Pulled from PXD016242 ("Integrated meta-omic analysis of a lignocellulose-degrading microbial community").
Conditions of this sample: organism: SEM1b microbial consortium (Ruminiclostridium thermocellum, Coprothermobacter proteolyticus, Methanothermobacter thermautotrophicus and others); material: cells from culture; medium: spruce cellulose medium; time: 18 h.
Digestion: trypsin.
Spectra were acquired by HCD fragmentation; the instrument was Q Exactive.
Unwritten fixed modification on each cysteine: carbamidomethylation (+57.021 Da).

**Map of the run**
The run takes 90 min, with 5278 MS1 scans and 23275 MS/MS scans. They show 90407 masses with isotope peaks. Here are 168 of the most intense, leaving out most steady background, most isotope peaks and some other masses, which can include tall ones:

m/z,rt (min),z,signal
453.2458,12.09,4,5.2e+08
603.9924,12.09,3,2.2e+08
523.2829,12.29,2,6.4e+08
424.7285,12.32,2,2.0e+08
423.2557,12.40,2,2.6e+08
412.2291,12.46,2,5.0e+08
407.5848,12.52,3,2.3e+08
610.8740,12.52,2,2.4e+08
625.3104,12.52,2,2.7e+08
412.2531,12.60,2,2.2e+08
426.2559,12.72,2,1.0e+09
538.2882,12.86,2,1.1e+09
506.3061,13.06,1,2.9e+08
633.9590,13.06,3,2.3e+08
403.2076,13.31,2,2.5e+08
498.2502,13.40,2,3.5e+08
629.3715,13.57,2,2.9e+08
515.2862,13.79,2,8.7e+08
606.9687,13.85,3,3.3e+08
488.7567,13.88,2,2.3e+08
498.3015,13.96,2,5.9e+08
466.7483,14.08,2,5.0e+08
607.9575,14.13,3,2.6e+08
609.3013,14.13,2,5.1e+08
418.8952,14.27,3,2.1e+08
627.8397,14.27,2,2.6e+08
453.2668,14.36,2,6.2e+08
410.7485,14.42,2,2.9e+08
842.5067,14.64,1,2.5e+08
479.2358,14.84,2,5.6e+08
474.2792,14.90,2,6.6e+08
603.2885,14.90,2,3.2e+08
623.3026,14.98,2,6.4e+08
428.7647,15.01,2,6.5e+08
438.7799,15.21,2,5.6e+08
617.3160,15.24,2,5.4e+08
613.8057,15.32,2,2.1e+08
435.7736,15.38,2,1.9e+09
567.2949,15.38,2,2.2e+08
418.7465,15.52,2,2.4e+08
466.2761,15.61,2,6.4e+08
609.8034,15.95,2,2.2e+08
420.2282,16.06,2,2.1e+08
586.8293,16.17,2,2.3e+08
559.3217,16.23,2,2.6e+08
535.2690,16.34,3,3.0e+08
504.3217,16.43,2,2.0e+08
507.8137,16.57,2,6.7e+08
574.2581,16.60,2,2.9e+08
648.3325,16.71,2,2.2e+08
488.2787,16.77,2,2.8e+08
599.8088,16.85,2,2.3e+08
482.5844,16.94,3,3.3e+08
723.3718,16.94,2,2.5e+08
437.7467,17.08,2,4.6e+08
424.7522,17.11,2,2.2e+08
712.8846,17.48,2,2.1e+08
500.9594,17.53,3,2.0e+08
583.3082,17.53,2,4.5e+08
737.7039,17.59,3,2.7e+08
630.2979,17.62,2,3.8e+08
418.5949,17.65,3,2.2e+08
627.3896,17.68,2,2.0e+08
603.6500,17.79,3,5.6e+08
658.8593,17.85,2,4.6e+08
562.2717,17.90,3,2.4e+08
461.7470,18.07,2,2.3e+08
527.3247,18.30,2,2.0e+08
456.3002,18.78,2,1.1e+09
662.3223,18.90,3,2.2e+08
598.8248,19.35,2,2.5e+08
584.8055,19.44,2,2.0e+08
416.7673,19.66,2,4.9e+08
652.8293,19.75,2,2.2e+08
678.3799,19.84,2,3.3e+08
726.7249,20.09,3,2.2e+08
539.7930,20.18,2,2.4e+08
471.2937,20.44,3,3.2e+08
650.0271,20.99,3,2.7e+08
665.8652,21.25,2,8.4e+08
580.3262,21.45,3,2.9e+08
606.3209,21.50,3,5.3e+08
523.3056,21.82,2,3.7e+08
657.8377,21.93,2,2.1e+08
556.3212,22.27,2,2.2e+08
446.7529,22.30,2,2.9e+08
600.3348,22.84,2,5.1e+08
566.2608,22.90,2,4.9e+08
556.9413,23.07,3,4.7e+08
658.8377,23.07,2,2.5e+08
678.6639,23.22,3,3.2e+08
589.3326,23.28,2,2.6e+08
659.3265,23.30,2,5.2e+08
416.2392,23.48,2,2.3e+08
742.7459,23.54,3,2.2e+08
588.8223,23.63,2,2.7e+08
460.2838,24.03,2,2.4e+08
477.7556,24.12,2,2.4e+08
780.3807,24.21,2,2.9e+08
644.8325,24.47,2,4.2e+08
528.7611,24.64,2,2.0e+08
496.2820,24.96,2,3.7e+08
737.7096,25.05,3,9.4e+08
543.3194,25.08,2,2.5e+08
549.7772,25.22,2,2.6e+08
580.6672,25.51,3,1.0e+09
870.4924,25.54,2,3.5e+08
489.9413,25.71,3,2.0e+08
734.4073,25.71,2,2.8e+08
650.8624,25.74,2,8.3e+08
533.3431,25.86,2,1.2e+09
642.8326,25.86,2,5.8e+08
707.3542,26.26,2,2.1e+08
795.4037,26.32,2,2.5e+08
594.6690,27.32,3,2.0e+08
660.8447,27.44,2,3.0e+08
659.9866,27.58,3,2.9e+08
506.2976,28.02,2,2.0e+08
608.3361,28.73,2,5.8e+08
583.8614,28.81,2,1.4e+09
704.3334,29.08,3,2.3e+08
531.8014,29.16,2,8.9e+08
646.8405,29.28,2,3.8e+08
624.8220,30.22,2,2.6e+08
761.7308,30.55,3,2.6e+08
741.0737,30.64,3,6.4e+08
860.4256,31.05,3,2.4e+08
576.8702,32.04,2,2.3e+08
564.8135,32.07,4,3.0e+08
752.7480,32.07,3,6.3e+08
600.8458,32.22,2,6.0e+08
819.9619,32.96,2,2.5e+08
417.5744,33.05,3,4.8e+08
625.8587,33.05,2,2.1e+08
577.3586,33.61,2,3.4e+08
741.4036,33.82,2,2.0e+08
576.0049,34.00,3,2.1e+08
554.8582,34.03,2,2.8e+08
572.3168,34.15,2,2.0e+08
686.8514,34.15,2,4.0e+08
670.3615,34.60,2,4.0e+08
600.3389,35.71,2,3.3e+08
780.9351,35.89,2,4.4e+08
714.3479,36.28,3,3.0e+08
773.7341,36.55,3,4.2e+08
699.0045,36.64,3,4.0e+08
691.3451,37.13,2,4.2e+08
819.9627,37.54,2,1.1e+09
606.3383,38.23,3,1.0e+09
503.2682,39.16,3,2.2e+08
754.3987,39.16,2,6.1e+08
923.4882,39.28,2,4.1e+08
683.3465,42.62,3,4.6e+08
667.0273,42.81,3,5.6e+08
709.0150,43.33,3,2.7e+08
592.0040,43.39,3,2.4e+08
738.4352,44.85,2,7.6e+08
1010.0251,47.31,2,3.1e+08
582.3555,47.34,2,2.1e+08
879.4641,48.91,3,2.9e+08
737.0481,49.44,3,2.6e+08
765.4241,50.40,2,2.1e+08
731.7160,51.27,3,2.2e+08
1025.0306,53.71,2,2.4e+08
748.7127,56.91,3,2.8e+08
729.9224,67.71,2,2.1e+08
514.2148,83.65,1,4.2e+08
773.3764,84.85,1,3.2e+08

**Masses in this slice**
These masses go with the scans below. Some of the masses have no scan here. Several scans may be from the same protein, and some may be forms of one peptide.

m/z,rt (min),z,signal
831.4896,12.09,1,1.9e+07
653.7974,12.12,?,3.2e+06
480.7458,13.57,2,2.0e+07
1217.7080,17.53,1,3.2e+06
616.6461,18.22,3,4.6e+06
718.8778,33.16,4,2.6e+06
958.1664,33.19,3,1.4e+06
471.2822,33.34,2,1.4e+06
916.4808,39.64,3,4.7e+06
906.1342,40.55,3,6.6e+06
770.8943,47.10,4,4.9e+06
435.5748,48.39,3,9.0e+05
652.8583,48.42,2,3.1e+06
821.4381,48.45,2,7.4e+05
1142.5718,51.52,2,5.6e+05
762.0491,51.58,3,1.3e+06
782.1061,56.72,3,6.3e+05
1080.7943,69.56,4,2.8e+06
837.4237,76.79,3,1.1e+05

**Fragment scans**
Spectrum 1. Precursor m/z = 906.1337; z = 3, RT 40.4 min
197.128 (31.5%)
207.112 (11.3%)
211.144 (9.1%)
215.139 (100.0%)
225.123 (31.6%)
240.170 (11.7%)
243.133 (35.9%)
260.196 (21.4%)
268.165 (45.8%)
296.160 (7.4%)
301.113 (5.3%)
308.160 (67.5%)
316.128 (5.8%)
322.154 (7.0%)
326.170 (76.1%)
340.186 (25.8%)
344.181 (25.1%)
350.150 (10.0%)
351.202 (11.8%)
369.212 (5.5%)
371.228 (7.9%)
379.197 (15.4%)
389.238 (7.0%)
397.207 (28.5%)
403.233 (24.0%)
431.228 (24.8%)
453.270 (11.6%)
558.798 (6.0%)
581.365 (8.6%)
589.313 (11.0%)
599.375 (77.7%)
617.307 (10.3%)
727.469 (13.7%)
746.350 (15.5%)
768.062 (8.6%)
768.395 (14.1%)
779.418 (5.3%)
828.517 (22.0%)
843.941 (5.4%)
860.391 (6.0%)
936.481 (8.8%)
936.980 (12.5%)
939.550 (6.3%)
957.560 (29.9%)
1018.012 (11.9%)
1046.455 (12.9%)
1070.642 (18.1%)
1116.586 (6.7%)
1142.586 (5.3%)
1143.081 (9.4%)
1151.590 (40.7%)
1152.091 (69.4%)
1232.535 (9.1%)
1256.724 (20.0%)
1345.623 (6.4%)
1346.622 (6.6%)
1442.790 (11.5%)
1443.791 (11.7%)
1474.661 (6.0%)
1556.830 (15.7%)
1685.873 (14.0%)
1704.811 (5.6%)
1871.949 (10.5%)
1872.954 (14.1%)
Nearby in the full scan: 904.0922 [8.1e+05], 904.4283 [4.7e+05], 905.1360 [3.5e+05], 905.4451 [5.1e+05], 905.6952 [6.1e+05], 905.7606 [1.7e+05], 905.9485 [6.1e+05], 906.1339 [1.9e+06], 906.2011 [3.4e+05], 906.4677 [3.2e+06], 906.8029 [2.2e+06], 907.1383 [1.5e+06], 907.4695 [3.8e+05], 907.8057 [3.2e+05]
Match: EITAPGLYWENGEWIETKPLEIK
Estimated probability: 99%
Other candidates: none
From: Saccharopine dehydrogenase (Cst_c17970, L7VPQ1, Thermoclostridium stercorarium)
Peak annotations: int(PL) 211.144; a2 215.139; b2-H2O 225.123; b2 243.133; y2 260.196; int(PGL) 268.165; int(ENG) 301.113; int(WE) 316.128; int(YW-CO) 322.154; b3-H2O 326.170; int(PLE) 340.186; b3 344.181; int(YW) 350.150; y3-H2O 371.228; y3 389.238; b4-H2O 397.207; int(PGLY) 431.228; int(PLEI) 453.270; y5-H2O 581.365; y5 599.375; int(PGLYW) 617.307; y6 727.469; int(PGLYWE) 746.350; y7 828.517; y15^2 936.481; y15^2 13C 936.980; y8-H2O 939.550; y8 957.560; y16^2 1018.012; y9 1070.642; y19-H2O^2 1142.586; y19-NH3^2 1143.081; y19^2 1151.590; y19^2 13C 1152.091; y10 1256.724; y12 1442.790; y12 13C 1443.791; y13 1556.830; y14 1685.873; y15 1871.949; y15 13C 1872.954

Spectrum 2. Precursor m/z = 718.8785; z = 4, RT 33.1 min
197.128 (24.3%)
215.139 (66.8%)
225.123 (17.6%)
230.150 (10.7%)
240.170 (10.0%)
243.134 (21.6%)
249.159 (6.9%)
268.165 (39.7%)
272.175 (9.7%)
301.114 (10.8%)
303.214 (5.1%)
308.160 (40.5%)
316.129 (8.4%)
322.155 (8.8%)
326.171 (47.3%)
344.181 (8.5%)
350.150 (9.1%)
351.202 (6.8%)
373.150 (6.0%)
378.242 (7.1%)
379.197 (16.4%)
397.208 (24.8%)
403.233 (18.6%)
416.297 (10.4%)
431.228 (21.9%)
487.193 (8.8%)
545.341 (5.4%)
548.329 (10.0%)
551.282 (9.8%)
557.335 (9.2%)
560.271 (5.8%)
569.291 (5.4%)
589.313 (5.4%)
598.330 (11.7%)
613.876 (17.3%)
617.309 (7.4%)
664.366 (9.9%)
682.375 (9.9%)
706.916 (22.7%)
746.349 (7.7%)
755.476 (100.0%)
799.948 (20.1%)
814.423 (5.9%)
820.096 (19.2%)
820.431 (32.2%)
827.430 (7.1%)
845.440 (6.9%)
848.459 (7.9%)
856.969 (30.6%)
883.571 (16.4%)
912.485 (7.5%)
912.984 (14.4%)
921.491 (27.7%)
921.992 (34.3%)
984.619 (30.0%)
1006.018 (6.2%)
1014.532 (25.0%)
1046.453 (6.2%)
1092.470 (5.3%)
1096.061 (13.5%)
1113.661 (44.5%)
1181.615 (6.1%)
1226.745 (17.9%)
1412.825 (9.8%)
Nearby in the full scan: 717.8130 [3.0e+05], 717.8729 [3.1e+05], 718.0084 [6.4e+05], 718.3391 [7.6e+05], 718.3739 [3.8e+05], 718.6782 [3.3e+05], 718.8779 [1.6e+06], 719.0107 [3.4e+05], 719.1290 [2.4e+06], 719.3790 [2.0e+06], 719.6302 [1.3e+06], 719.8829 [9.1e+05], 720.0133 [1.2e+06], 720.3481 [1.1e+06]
Against scan 1, this peptide measures about 156.11 Da heavier. Shared peaks include scan 1's b2 and b3. Moved by the same mass: scan 1's y2 to 416.297 (y3 here), y3 to 545.341 (y4 here), y5 to 755.476 (y6 here), y6 to 883.571 (y7 here), y7 to 984.619 (y8 here).
Match: EITAPGLYWENGEWIETKPLEIKR
Estimated probability: 99%
Other candidates: none
From: Saccharopine dehydrogenase (Cst_c17970, L7VPQ1, Thermoclostridium stercorarium)
Peak annotations: a2 215.139; b2-H2O 225.123; int(TK) 230.150; b2 243.134; int(PGL) 268.165; int(ENG) 301.114; y2 303.214; int(WE) 316.129; int(YW-CO) 322.155; b3-H2O 326.171; b3 344.181; int(YW) 350.150; int(GEW) 373.150; y6^2 378.242; b4-H2O 397.208; y3 416.297; int(PGLY) 431.228; int(WENG) 487.193; y4 545.341; y9-H2O^2 548.329; b6-H2O 551.282; y9^2 557.335; b6 569.291; y10^2 613.876; int(PGLYW) 617.309; b7-H2O 664.366; b7 682.375; y11^2 706.916; int(PGLYWE) 746.349; y6 755.476; y13^2 799.948; y20^3 820.096; y20^3 13C 820.431; b8-H2O 827.430; b8 845.440; y14-NH3^2 848.459; y14^2 856.969; y7 883.571; y15-H2O^2 912.485; y15-NH3^2 912.984; y15^2 921.491; y15^2 13C 921.992; y8 984.619; y16-NH3^2 1006.018; y16^2 1014.532; y17^2 1096.061; y9 1113.661; y10 1226.745; y11 1412.825

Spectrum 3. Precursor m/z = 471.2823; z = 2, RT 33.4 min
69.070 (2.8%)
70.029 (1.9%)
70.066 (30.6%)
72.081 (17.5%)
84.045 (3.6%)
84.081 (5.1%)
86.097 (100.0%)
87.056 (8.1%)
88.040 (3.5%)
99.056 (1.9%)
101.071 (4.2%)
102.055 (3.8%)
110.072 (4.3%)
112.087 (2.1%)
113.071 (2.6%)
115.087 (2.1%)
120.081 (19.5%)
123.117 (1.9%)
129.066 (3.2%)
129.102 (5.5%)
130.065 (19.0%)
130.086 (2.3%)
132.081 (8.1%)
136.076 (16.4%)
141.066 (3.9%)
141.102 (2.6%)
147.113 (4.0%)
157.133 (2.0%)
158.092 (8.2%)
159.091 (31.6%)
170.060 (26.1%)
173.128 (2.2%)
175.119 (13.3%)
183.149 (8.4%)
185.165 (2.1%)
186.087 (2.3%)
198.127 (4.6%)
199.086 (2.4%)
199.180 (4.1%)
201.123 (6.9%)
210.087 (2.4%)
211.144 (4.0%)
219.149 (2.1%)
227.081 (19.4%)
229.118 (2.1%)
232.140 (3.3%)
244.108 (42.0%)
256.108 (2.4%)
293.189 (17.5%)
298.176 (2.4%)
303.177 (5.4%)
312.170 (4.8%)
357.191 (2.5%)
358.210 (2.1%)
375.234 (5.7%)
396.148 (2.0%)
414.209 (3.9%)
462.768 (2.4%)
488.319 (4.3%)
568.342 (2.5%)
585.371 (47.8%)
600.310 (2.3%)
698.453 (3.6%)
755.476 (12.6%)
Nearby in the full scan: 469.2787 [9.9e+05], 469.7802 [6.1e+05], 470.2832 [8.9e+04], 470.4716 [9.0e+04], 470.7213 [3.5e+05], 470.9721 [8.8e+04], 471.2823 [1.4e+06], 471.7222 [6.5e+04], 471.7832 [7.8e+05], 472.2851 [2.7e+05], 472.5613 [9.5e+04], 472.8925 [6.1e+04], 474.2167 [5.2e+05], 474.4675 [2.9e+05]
Match: WGLPISLR
Estimated probability: 99%
Other candidates: none
From: NADH-dependent butanol dehydrogenase a (Bdh i) (COPRO5265_1098, B5Y9G2, Coprothermobacter proteolyticus)
Peak annotations: imm(P) 70.066; imm(L/I) 86.097; imm(R-NH3) 112.087; y1-NH3 158.092; imm(W) 159.091; int(IS-CO) 173.128; y1 175.119; int(LP-CO) 183.149; int(IS) 201.123; int(LP) 211.144; b2 244.108; y5^2 293.189; int(PIS) 298.176; b3 357.191; y3-NH3 358.210; y3 375.234; p-NH3^2 462.768; y4 488.319; y5-NH3 568.342; y5 585.371; y6 698.453; y7 755.476

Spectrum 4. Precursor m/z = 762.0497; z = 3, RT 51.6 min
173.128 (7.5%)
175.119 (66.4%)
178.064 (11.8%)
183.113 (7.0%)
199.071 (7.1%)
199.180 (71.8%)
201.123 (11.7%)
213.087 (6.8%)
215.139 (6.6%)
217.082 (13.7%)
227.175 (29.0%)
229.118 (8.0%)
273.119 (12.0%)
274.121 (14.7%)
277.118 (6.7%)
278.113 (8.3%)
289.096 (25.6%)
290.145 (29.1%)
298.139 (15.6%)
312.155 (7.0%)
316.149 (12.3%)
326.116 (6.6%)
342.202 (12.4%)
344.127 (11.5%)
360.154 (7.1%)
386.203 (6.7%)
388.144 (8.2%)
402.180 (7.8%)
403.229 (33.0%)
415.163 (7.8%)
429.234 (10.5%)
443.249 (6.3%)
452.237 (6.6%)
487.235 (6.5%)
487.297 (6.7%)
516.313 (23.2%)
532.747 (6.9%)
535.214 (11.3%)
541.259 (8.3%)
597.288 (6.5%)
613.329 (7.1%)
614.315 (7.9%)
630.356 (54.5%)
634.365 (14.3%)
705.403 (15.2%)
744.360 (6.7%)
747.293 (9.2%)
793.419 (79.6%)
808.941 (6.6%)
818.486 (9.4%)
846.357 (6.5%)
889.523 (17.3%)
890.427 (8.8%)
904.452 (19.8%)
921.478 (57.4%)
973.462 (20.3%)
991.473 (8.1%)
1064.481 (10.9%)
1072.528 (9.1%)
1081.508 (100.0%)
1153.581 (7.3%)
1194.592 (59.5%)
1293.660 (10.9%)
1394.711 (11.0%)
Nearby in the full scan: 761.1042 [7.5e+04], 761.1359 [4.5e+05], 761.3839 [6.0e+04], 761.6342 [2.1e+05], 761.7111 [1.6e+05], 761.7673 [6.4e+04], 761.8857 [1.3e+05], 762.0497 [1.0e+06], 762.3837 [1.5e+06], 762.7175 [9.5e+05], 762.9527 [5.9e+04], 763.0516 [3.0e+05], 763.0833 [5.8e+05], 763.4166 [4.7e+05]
Match: LIDTGNFETVLCQYNLLDR
Estimated probability: 99%
Other candidates: none
From: Aldo/keto reductase (Cthe_0236, A3DBZ6, Acetivibrio thermocellus)
Peak annotations: int(TV-CO) 173.128; y1 175.119; int(TV-H2O) 183.113; int(DT-H2O) 199.071; a2 199.180; int(TV) 201.123; int(DT) 217.082; b2 227.175; int(ID) 229.118; y2-NH3 273.119; int(LC) 274.121; int(FE) 277.118; int(YN) 278.113; int(CQ) 289.096; y2 290.145; b3 342.202; y3-NH3 386.203; int(DTGN) 388.144; int(LCQ) 402.180; y3 403.229; b4 443.249; y7-H2O^2 452.237; y4 516.313; y8-NH3^2 532.747; y8^2 541.259; b6-NH3 597.288; y5-NH3 613.329; b6 614.315; y5 630.356; b7-NH3 744.360; y6 793.419; b8 890.427; y7-NH3 904.452; y7 921.478; b9-H2O 973.462; b9 991.473; y8-NH3 1064.481; b10-H2O 1072.528; y8 1081.508; y9 1194.592; y10 1293.660; y11 1394.711

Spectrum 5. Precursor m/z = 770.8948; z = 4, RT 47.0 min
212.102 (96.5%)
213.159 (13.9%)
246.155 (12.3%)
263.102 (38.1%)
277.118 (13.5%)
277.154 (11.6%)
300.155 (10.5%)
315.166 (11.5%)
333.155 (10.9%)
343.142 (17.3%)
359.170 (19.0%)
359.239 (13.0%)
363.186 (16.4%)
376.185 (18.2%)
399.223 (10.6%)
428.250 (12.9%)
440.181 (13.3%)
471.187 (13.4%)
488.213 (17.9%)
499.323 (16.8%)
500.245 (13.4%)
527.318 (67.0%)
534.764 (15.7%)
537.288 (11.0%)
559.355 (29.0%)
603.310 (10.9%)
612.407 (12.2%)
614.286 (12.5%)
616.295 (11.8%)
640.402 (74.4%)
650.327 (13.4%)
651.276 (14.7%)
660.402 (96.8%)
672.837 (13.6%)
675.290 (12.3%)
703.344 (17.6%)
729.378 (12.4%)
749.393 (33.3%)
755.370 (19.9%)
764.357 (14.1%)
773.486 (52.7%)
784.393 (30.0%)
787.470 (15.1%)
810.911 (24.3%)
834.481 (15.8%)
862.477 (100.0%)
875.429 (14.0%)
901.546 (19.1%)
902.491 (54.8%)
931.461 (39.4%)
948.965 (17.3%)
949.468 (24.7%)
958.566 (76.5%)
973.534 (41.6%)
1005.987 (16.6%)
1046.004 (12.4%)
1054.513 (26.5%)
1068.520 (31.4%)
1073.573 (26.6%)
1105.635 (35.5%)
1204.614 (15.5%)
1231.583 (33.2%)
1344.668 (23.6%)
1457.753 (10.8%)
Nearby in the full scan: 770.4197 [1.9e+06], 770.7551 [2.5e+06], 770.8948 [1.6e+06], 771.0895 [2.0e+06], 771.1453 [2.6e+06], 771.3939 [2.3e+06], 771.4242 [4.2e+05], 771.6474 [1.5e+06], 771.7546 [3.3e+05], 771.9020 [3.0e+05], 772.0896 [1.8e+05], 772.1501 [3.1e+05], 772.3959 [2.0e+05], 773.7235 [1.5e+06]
Match: no reliable match
Part of the spectrum fits: VIVAHDNIPNMFGQITSLIAR, 3+, precursor 770.42. Ions: b2 213.159; y2 246.155; y3 359.239; y5 559.355; y6 660.402; b7 749.393; y7 773.486; b8 862.477; y8 901.546; y9 958.566; b10 1073.573; y10 1105.635; b11 1204.614

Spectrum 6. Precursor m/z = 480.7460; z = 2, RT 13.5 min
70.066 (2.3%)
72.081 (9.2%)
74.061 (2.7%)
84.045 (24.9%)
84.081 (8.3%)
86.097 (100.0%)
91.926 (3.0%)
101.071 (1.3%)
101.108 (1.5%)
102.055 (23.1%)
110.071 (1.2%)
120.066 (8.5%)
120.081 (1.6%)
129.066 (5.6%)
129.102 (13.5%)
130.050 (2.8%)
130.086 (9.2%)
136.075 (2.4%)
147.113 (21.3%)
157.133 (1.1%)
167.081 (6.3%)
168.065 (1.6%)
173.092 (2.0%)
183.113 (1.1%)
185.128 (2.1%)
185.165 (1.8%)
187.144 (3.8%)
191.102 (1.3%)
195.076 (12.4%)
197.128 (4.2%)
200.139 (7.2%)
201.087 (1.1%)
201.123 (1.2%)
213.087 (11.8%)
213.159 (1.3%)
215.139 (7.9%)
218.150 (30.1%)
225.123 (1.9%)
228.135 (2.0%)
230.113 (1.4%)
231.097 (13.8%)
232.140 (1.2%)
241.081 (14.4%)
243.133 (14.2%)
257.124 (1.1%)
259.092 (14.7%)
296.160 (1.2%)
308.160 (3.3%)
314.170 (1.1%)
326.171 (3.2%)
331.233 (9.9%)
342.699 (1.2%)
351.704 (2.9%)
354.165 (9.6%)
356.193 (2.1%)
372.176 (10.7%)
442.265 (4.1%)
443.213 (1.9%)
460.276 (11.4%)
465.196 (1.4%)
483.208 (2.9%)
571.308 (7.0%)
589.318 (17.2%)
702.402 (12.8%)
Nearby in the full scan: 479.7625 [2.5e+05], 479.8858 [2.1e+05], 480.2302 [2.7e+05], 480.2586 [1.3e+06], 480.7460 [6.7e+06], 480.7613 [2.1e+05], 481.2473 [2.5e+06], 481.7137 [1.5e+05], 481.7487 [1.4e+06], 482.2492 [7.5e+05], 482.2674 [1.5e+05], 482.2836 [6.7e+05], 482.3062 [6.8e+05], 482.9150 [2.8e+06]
Match: EEEIELAK
Estimated probability: 70%
Other candidates: EELEELAK 15%
From: RNA polymerase sigma factor SigA (rpoD1, L7VPI9, Thermoclostridium stercorarium), if the peptide is right
Peak annotations (best match): imm(E-H2O) 84.045; imm(K-NH3) 84.081; imm(L/I) 86.097; imm(K) 101.108; a1 102.055; y1-H2O 129.102; y1-NH3 130.086; y1 147.113; int(LA-CO) 157.133; int(LA) 185.128; y2-H2O 200.139; y2-NH3 201.123; int(EI-CO) 215.139; y2 218.150; int(EI-H2O) 225.123; a2 231.097; b2-H2O 241.081; int(EI) 243.133; b2 259.092; int(ELA-H2O) 296.160; int(ELA) 314.170; y3 331.233; y6-H2O^2 342.699; y6^2 351.704; int(EEI-H2O) 354.165; int(EEI) 372.176; y4-H2O 442.265; y4 460.276; b4-H2O 483.208; y6 702.402

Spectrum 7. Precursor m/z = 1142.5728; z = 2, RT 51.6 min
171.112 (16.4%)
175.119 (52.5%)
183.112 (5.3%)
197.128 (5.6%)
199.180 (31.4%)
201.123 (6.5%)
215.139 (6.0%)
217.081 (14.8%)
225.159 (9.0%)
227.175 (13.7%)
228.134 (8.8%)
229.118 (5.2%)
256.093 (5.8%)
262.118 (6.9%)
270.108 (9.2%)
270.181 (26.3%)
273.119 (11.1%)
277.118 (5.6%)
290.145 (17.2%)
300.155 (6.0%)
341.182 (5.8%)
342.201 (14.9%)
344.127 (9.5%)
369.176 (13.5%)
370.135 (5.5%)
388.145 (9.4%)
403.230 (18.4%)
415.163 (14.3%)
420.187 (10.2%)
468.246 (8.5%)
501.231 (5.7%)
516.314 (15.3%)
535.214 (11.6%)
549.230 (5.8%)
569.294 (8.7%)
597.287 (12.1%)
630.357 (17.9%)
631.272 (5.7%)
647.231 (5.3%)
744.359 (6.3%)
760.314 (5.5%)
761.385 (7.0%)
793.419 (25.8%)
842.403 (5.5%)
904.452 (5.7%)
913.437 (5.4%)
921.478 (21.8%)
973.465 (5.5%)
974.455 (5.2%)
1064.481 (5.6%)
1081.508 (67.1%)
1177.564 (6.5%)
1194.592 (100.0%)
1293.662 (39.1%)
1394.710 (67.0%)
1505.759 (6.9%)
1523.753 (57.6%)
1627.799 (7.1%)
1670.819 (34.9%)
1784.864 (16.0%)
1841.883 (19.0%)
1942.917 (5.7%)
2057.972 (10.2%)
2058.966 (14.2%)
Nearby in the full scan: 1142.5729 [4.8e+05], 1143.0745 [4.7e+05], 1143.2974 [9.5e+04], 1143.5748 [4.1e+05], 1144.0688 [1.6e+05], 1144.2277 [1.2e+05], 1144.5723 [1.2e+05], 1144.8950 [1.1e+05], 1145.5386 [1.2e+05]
Same neutral mass as scan 4, in a different charge state and at about the same time. Shared peaks include that scan's y4, y5, y6, y7, y8, y9, y10 and y11.
Match: LIDTGNFETVLCQYNLLDR
Estimated probability: 99%
Other candidates: none
From: Aldo/keto reductase (Cthe_0236, A3DBZ6, Acetivibrio thermocellus)
Peak annotations: y1 175.119; int(TV-H2O) 183.112; a2 199.180; int(TV) 201.123; int(DT) 217.081; b2 227.175; int(NL) 228.134; int(ID) 229.118; int(NF) 262.118; y2-NH3 273.119; int(FE) 277.118; y2 290.145; b3 342.201; int(DTGN) 388.145; y3 403.230; int(TGNF) 420.187; y4 516.314; b6-NH3 597.287; y5 630.357; b7-NH3 744.359; b7 761.385; y6 793.419; y7-NH3 904.452; y7 921.478; b9-H2O 973.465; y8-NH3 1064.481; y8 1081.508; y9-NH3 1177.564; y9 1194.592; y10 1293.662; y11 1394.710; y12 1523.753; y13 1670.819; y14 1784.864; y15 1841.883; y16 1942.917; y17 2057.972; y17 13C 2058.966

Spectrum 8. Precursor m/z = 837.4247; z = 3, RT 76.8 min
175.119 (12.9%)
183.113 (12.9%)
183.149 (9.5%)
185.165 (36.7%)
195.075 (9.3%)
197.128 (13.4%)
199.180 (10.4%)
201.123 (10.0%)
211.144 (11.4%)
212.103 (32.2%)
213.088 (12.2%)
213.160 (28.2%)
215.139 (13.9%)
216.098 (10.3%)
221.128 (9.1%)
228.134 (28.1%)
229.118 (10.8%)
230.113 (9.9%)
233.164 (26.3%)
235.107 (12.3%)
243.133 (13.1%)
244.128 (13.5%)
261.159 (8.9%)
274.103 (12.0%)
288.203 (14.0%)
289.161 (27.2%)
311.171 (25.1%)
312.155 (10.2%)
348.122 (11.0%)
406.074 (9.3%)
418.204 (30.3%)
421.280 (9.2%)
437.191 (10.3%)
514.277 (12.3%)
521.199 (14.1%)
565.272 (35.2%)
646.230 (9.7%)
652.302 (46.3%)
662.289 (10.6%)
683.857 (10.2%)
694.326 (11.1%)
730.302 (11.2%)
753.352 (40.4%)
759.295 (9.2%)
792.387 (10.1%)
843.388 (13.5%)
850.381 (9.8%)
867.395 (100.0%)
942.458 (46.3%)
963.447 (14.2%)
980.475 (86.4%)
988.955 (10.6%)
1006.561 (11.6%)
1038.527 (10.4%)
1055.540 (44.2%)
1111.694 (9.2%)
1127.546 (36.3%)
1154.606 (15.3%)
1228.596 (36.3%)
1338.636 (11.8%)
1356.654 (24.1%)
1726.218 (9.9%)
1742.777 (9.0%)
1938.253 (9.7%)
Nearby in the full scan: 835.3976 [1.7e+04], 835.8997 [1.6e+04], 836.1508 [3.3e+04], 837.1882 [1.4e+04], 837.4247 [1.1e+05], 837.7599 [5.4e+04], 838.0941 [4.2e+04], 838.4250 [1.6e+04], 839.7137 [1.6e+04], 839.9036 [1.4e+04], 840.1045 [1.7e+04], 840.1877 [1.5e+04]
Match: VLGPDLAM(+15.99)EIVQTFLNTSFEGGR
Estimated probability: 99%
Other candidates: none
From: Ribose 5-phosphate isomerase B (rpiB, B5Y8G5, Coprothermobacter proteolyticus)
Peak annotations: y1 175.119; a2 185.165; int(DL-CO) 201.123; int(QT-H2O) 212.103; int(PD) 213.088; b2 213.160; int(EI-CO) 215.139; int(NT) 216.098; int(VQ) 228.134; int(DL) 229.118; int(QT) 230.113; int(FL-CO) 233.164; int(SF) 235.107; int(EI) 243.133; int(FL) 261.159; y3 289.161; int(AM(+15.99)E) 348.122; y4 418.204; y5 565.272; y6 652.302; y7 753.352; y8 867.395; b9 942.458; y9-NH3 963.447; y9 980.475; b10 1055.540; y10 1127.546; b11 1154.606; y11 1228.596; y12-H2O 1338.636; y12 1356.654

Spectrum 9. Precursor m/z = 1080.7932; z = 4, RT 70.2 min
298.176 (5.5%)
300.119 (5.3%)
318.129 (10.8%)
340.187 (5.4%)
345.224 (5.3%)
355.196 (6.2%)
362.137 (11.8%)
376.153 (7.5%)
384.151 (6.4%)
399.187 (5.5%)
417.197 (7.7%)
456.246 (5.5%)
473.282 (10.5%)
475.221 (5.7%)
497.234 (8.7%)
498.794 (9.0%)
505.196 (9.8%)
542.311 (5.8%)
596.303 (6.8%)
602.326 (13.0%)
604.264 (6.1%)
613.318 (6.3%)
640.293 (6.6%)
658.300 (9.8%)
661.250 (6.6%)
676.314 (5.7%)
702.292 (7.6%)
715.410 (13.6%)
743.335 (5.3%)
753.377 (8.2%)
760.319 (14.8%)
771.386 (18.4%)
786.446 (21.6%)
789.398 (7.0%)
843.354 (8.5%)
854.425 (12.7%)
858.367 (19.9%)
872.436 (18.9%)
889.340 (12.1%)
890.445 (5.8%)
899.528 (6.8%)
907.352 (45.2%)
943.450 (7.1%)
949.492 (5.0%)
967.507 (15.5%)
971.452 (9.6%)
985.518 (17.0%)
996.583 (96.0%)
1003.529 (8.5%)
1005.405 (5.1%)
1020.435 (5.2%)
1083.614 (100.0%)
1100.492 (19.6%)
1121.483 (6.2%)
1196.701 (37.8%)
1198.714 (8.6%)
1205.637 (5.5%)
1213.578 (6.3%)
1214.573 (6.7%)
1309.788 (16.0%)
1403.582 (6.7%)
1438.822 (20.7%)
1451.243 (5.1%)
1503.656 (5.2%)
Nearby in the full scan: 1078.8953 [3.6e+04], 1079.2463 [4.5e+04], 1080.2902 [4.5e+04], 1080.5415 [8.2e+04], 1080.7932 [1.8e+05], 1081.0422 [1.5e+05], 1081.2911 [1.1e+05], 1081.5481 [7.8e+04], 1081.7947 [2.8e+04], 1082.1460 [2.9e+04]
Match: unknown

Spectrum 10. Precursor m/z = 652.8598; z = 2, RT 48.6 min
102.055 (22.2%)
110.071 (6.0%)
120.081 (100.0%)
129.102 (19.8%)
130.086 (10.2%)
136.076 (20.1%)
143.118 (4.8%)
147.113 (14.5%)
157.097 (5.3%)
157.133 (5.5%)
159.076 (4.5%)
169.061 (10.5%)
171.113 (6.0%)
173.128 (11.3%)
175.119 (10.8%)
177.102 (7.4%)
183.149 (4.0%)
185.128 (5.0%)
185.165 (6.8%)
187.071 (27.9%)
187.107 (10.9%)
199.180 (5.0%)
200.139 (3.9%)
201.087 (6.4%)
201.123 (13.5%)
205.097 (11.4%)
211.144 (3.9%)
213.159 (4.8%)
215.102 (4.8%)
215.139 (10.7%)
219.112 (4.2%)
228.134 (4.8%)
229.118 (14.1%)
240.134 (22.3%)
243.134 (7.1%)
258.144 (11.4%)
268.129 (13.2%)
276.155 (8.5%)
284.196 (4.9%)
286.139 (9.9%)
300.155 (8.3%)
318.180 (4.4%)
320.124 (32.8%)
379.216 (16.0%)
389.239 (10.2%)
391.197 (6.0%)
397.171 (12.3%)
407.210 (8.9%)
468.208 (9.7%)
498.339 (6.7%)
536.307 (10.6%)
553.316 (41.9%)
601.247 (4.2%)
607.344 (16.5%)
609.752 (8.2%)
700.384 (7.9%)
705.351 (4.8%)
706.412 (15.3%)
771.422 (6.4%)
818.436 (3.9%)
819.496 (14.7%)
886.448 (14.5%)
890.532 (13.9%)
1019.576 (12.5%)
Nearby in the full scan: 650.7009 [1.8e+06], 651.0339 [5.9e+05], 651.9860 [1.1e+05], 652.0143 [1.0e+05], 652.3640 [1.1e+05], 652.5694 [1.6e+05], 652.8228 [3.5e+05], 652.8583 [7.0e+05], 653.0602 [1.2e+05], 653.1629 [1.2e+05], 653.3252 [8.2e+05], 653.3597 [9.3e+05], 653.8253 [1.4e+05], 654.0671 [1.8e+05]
Match: EGVEALVAFLEK
Estimated probability: 99%
Other candidates: none
From: Phosphoserine aminotransferase (serC, F4LS98, Tepidanaerobacter acetatoxydans)
Peak annotations: a1 102.055; imm(F) 120.081; y1-H2O 129.102; y1-NH3 130.086; int(VA-CO) 143.118; y1 147.113; int(GV) 157.097; int(AL-CO) 157.133; a2 159.076; b2-H2O 169.061; int(VA) 171.113; int(AL) 185.128; int(LV-CO) 185.165; b2 187.071; int(EA) 201.087; int(VE-CO) 201.123; int(LV) 213.159; int(LE-CO) 215.139; int(AF) 219.112; int(VE) 229.118; int(LE) 243.134; a3 258.144; b3-H2O 268.129; y2 276.155; int(ALV) 284.196; b3 286.139; int(VEA) 300.155; int(VAF) 318.180; y3 389.239; b4-H2O 397.171; b5-H2O 468.208; y4 536.307; y5 607.344; y6 706.412; y7 819.496; y8 890.532; y9 1019.576

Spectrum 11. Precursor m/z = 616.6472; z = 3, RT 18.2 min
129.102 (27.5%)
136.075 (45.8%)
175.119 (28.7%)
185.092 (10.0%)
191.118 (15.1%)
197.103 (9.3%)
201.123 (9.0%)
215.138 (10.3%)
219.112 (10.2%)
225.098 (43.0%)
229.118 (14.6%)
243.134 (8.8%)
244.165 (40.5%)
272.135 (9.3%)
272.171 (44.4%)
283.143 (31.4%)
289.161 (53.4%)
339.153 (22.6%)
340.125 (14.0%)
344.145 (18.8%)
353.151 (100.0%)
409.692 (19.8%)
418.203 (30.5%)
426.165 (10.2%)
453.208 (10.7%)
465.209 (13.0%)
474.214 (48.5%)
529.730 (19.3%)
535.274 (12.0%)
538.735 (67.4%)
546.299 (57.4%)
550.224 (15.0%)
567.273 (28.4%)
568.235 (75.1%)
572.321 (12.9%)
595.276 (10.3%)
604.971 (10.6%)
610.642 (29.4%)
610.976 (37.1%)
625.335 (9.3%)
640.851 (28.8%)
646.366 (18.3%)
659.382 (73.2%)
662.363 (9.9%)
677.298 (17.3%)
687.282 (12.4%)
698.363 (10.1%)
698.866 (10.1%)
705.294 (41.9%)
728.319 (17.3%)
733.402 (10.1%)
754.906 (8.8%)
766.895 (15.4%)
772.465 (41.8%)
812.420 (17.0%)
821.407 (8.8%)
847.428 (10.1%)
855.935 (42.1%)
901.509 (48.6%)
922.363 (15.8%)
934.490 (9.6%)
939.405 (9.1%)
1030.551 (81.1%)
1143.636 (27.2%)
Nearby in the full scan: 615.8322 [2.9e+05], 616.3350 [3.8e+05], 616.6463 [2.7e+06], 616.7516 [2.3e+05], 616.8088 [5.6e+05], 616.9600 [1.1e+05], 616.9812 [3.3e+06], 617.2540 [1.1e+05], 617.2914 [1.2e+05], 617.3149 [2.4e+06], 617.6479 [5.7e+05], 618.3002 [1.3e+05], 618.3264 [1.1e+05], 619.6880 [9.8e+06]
Match: (+42.01)-MNWGKRM(+15.99)NIEEIIR
Estimated probability: 40%
Other candidates: (+42.01)-M(+15.99)NWGKRMNIEEIIR 20%
Same sequence; the site is what is uncertain.
From: Uncharacterized protein (SAMN05660923_03046, A0A1H3F2I3, Tepidimicrobium xylanilyticum), if the peptide is right
Peak annotations (best match): y1 175.119; b8-H2O^2 529.730; b8^2 538.735; b9^2 595.276; p-H2O^3 610.642; p-NH3^3 610.976; y5 659.382; y6 772.465

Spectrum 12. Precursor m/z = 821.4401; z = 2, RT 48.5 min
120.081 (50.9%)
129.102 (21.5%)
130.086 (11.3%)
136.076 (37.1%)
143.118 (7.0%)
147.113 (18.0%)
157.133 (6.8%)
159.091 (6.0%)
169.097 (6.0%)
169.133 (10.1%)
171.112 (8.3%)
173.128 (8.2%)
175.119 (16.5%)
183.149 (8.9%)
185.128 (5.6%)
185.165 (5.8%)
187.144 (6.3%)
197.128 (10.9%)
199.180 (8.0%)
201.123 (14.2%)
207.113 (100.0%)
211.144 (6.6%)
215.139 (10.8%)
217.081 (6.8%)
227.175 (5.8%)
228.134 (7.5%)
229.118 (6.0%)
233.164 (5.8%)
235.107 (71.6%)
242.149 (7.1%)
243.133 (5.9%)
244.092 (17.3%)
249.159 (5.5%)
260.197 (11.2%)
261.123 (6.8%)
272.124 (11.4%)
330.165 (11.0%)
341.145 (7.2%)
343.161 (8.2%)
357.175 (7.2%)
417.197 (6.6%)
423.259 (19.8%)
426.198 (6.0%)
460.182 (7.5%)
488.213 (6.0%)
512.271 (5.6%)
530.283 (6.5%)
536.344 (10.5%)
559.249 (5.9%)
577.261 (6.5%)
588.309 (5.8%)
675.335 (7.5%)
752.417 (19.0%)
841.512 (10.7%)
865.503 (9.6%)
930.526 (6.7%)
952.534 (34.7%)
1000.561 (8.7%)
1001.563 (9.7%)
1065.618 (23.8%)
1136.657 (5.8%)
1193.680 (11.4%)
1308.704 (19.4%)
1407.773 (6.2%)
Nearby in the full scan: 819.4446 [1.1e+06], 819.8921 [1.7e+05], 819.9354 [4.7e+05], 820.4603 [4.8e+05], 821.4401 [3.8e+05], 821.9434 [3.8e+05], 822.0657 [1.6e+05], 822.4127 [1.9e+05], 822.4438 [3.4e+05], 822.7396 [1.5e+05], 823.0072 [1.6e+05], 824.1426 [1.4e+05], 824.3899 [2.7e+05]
Match: SFVDGAISISEIYLK
Estimated probability: 99%
Other candidates: none
From: Fe-S cluster domain protein (Cthe_0335, A3DC94, Acetivibrio thermocellus)
Peak annotations: imm(F) 120.081; y1-H2O 129.102; y1-NH3 130.086; imm(Y) 136.076; y1 147.113; int(AI-CO) 157.133; int(IS-CO) 173.128; int(AI) 185.128; int(IS) 201.123; a2 207.113; int(EI-CO) 215.139; int(SE) 217.081; b2 235.107; int(GAI) 242.149; int(EI) 243.133; int(DGA) 244.092; y2 260.197; int(VDG) 272.124; int(ISE) 330.165; int(VDGA) 343.161; int(DGAI) 357.175; int(SISE) 417.197; y3 423.259; b5-H2O 488.213; y4 536.344; b6-H2O 559.249; b6 577.261; y6 752.417; y7 865.503; y8 952.534; y9 1065.618; y10 1136.657; y11 1193.680; y12 1308.704; y13 1407.773

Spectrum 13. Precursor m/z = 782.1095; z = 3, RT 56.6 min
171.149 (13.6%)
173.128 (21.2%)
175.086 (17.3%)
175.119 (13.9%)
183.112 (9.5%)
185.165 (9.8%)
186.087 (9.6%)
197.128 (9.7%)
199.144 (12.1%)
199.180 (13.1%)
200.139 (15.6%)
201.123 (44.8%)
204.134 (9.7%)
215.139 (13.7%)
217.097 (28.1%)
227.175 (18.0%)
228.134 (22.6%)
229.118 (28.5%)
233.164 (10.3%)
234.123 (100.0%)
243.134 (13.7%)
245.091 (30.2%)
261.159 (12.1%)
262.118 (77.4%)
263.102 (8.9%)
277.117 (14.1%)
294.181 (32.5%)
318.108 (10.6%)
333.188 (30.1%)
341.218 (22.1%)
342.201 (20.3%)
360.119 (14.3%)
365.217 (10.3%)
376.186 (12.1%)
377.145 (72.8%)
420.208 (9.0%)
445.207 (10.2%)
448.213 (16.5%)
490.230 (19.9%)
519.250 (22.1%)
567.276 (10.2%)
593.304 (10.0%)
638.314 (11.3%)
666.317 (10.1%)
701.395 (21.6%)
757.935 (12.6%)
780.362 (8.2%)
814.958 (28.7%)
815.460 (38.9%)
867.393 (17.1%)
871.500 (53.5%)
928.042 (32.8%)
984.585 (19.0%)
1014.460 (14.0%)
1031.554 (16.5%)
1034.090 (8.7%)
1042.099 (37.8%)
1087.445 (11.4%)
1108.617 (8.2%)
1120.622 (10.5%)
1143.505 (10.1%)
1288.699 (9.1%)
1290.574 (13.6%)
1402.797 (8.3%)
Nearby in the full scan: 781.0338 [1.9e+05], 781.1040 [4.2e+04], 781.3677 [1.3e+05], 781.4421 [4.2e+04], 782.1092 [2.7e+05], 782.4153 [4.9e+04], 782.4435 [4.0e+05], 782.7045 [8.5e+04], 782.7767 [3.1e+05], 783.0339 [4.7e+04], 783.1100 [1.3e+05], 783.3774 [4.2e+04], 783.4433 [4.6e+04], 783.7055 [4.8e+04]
Match: NFDLLLNIITRPVLENNAFK
Estimated probability: 99%
Other candidates: none
From: Peptidase M16 domain protein (Cthe_0986, A3DE39, Acetivibrio thermocellus)
Peak annotations: y3^2 183.112; int(NA) 186.087; int(PV) 197.128; int(LL-CO) 199.180; int(LN-CO) 200.139; int(DL-CO) 201.123; int(IT) 215.139; int(LL) 227.175; int(LN) 228.134; int(DL) 229.118; a2 234.123; int(LE) 243.134; b2-NH3 245.091; b2 262.118; int(FD) 263.102; y2 294.181; int(LLN) 341.218; int(DLL) 342.201; b3-NH3 360.119; y3 365.217; int(FDL) 376.186; b3 377.145; b4 490.230; y5 593.304; y12^2 701.395; y13^2 757.935; y14^2 814.958; y14^2 13C 815.460; y15^2 871.500; y16^2 928.042; y17^2 984.585; y9 1031.554; y18^2 1042.099; y11 1288.699

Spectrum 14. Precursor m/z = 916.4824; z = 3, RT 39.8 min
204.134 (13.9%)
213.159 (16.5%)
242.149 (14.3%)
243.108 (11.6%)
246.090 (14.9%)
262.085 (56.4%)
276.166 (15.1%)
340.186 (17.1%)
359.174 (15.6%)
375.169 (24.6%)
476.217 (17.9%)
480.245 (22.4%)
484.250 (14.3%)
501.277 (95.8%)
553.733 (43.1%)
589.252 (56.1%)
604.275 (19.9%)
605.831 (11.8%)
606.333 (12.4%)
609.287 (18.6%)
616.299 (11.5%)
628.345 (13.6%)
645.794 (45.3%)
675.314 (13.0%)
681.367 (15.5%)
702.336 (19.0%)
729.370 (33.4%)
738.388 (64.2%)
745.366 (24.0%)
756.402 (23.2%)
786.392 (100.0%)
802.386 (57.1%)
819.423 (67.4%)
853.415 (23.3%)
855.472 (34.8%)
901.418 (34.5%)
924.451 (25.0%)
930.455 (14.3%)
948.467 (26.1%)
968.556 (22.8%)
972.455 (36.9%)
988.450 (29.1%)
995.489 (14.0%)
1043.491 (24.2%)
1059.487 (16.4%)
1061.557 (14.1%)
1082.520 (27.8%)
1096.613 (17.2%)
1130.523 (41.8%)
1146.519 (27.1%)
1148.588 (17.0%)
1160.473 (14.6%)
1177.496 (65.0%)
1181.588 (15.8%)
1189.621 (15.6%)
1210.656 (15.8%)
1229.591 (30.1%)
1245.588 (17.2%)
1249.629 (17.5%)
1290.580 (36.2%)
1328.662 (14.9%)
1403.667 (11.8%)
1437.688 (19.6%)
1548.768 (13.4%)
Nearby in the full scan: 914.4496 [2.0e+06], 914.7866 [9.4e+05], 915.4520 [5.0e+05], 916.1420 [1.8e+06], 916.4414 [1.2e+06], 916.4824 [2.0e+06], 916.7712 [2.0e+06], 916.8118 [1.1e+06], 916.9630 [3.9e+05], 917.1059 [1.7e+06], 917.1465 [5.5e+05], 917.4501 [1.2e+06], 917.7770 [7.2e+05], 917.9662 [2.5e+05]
Match: YLTHLQVLQNVGMTSIEPIEFEGK as its M+1 isotope
Estimated probability: 99%
Other candidates: none
From: Saccharopine dehydrogenase (Cst_c17970, L7VPQ1, Thermoclostridium stercorarium)
Peak annotations: y2 204.134; int(IEP) 340.186; y4 480.245; b10^2 605.831; b10^2 13C 606.333; y5 609.287; int(PIEFE) 616.299; b5 628.345; b6-H2O 738.388; b6 756.402; y7 819.423; b7 855.472; y8-H2O 930.455; y8 948.467; b8 968.556; y9 1061.557; b9 1096.613; y10 1148.588; b10 1210.656; y11 1249.629; y13 1437.688

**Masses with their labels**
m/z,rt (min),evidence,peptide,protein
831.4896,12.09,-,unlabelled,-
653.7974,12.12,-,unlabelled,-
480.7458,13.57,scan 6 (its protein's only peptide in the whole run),EEEIELAK (uncertain),"rpoD1, if the peptide is right (rests on one peptide)"
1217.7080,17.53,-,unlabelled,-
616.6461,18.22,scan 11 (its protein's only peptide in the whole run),(+42.01)-MNWGKRM(+15.99)NIEEIIR (only a guess),"Uncharacterized protein (A0A1H3F2I3), if the peptide is right (rests on one peptide)"
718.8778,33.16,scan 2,EITAPGLYWENGEWIETKPLEIKR,Saccharopine dehydrogenase (L7VPQ1)
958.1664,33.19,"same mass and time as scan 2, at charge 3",EITAPGLYWENGEWIETKPLEIKR,Saccharopine dehydrogenase (L7VPQ1)
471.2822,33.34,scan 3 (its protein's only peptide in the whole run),WGLPISLR,NADH-dependent butanol dehydrogenase a (Bdh i) (B5Y9G2) (rests on one peptide)
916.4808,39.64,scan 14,YLTHLQVLQNVGMTSIEPIEFEGK as its M+1 isotope,Saccharopine dehydrogenase (L7VPQ1)
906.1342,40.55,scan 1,EITAPGLYWENGEWIETKPLEIK,Saccharopine dehydrogenase (L7VPQ1)
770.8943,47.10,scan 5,unlabelled,-
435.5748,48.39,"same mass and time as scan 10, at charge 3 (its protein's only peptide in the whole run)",EGVEALVAFLEK,serC (rests on one peptide)
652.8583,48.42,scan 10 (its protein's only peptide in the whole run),EGVEALVAFLEK,serC (rests on one peptide)
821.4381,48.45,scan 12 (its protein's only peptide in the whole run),SFVDGAISISEIYLK,Fe-S cluster domain protein (A3DC94) (rests on one peptide)
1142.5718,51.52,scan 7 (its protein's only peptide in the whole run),LIDTGNFETVLCQYNLLDR,Aldo/keto reductase (A3DBZ6) (rests on one peptide)
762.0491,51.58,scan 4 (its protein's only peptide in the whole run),LIDTGNFETVLCQYNLLDR,Aldo/keto reductase (A3DBZ6) (rests on one peptide)
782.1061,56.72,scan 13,NFDLLLNIITRPVLENNAFK,Peptidase M16 domain protein (A3DE39)
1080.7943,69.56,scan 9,unlabelled,-
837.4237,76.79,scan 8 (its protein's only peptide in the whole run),VLGPDLAM(+15.99)EIVQTFLNTSFEGGR,rpiB (rests on one peptide)

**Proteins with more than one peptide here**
- Scans 1, 2 and 14: 3 peptides of Saccharopine dehydrogenase (Cst_c17970, L7VPQ1, Thermoclostridium stercorarium). These scans cover residues 190-213 and 256-279 of its 399 residues.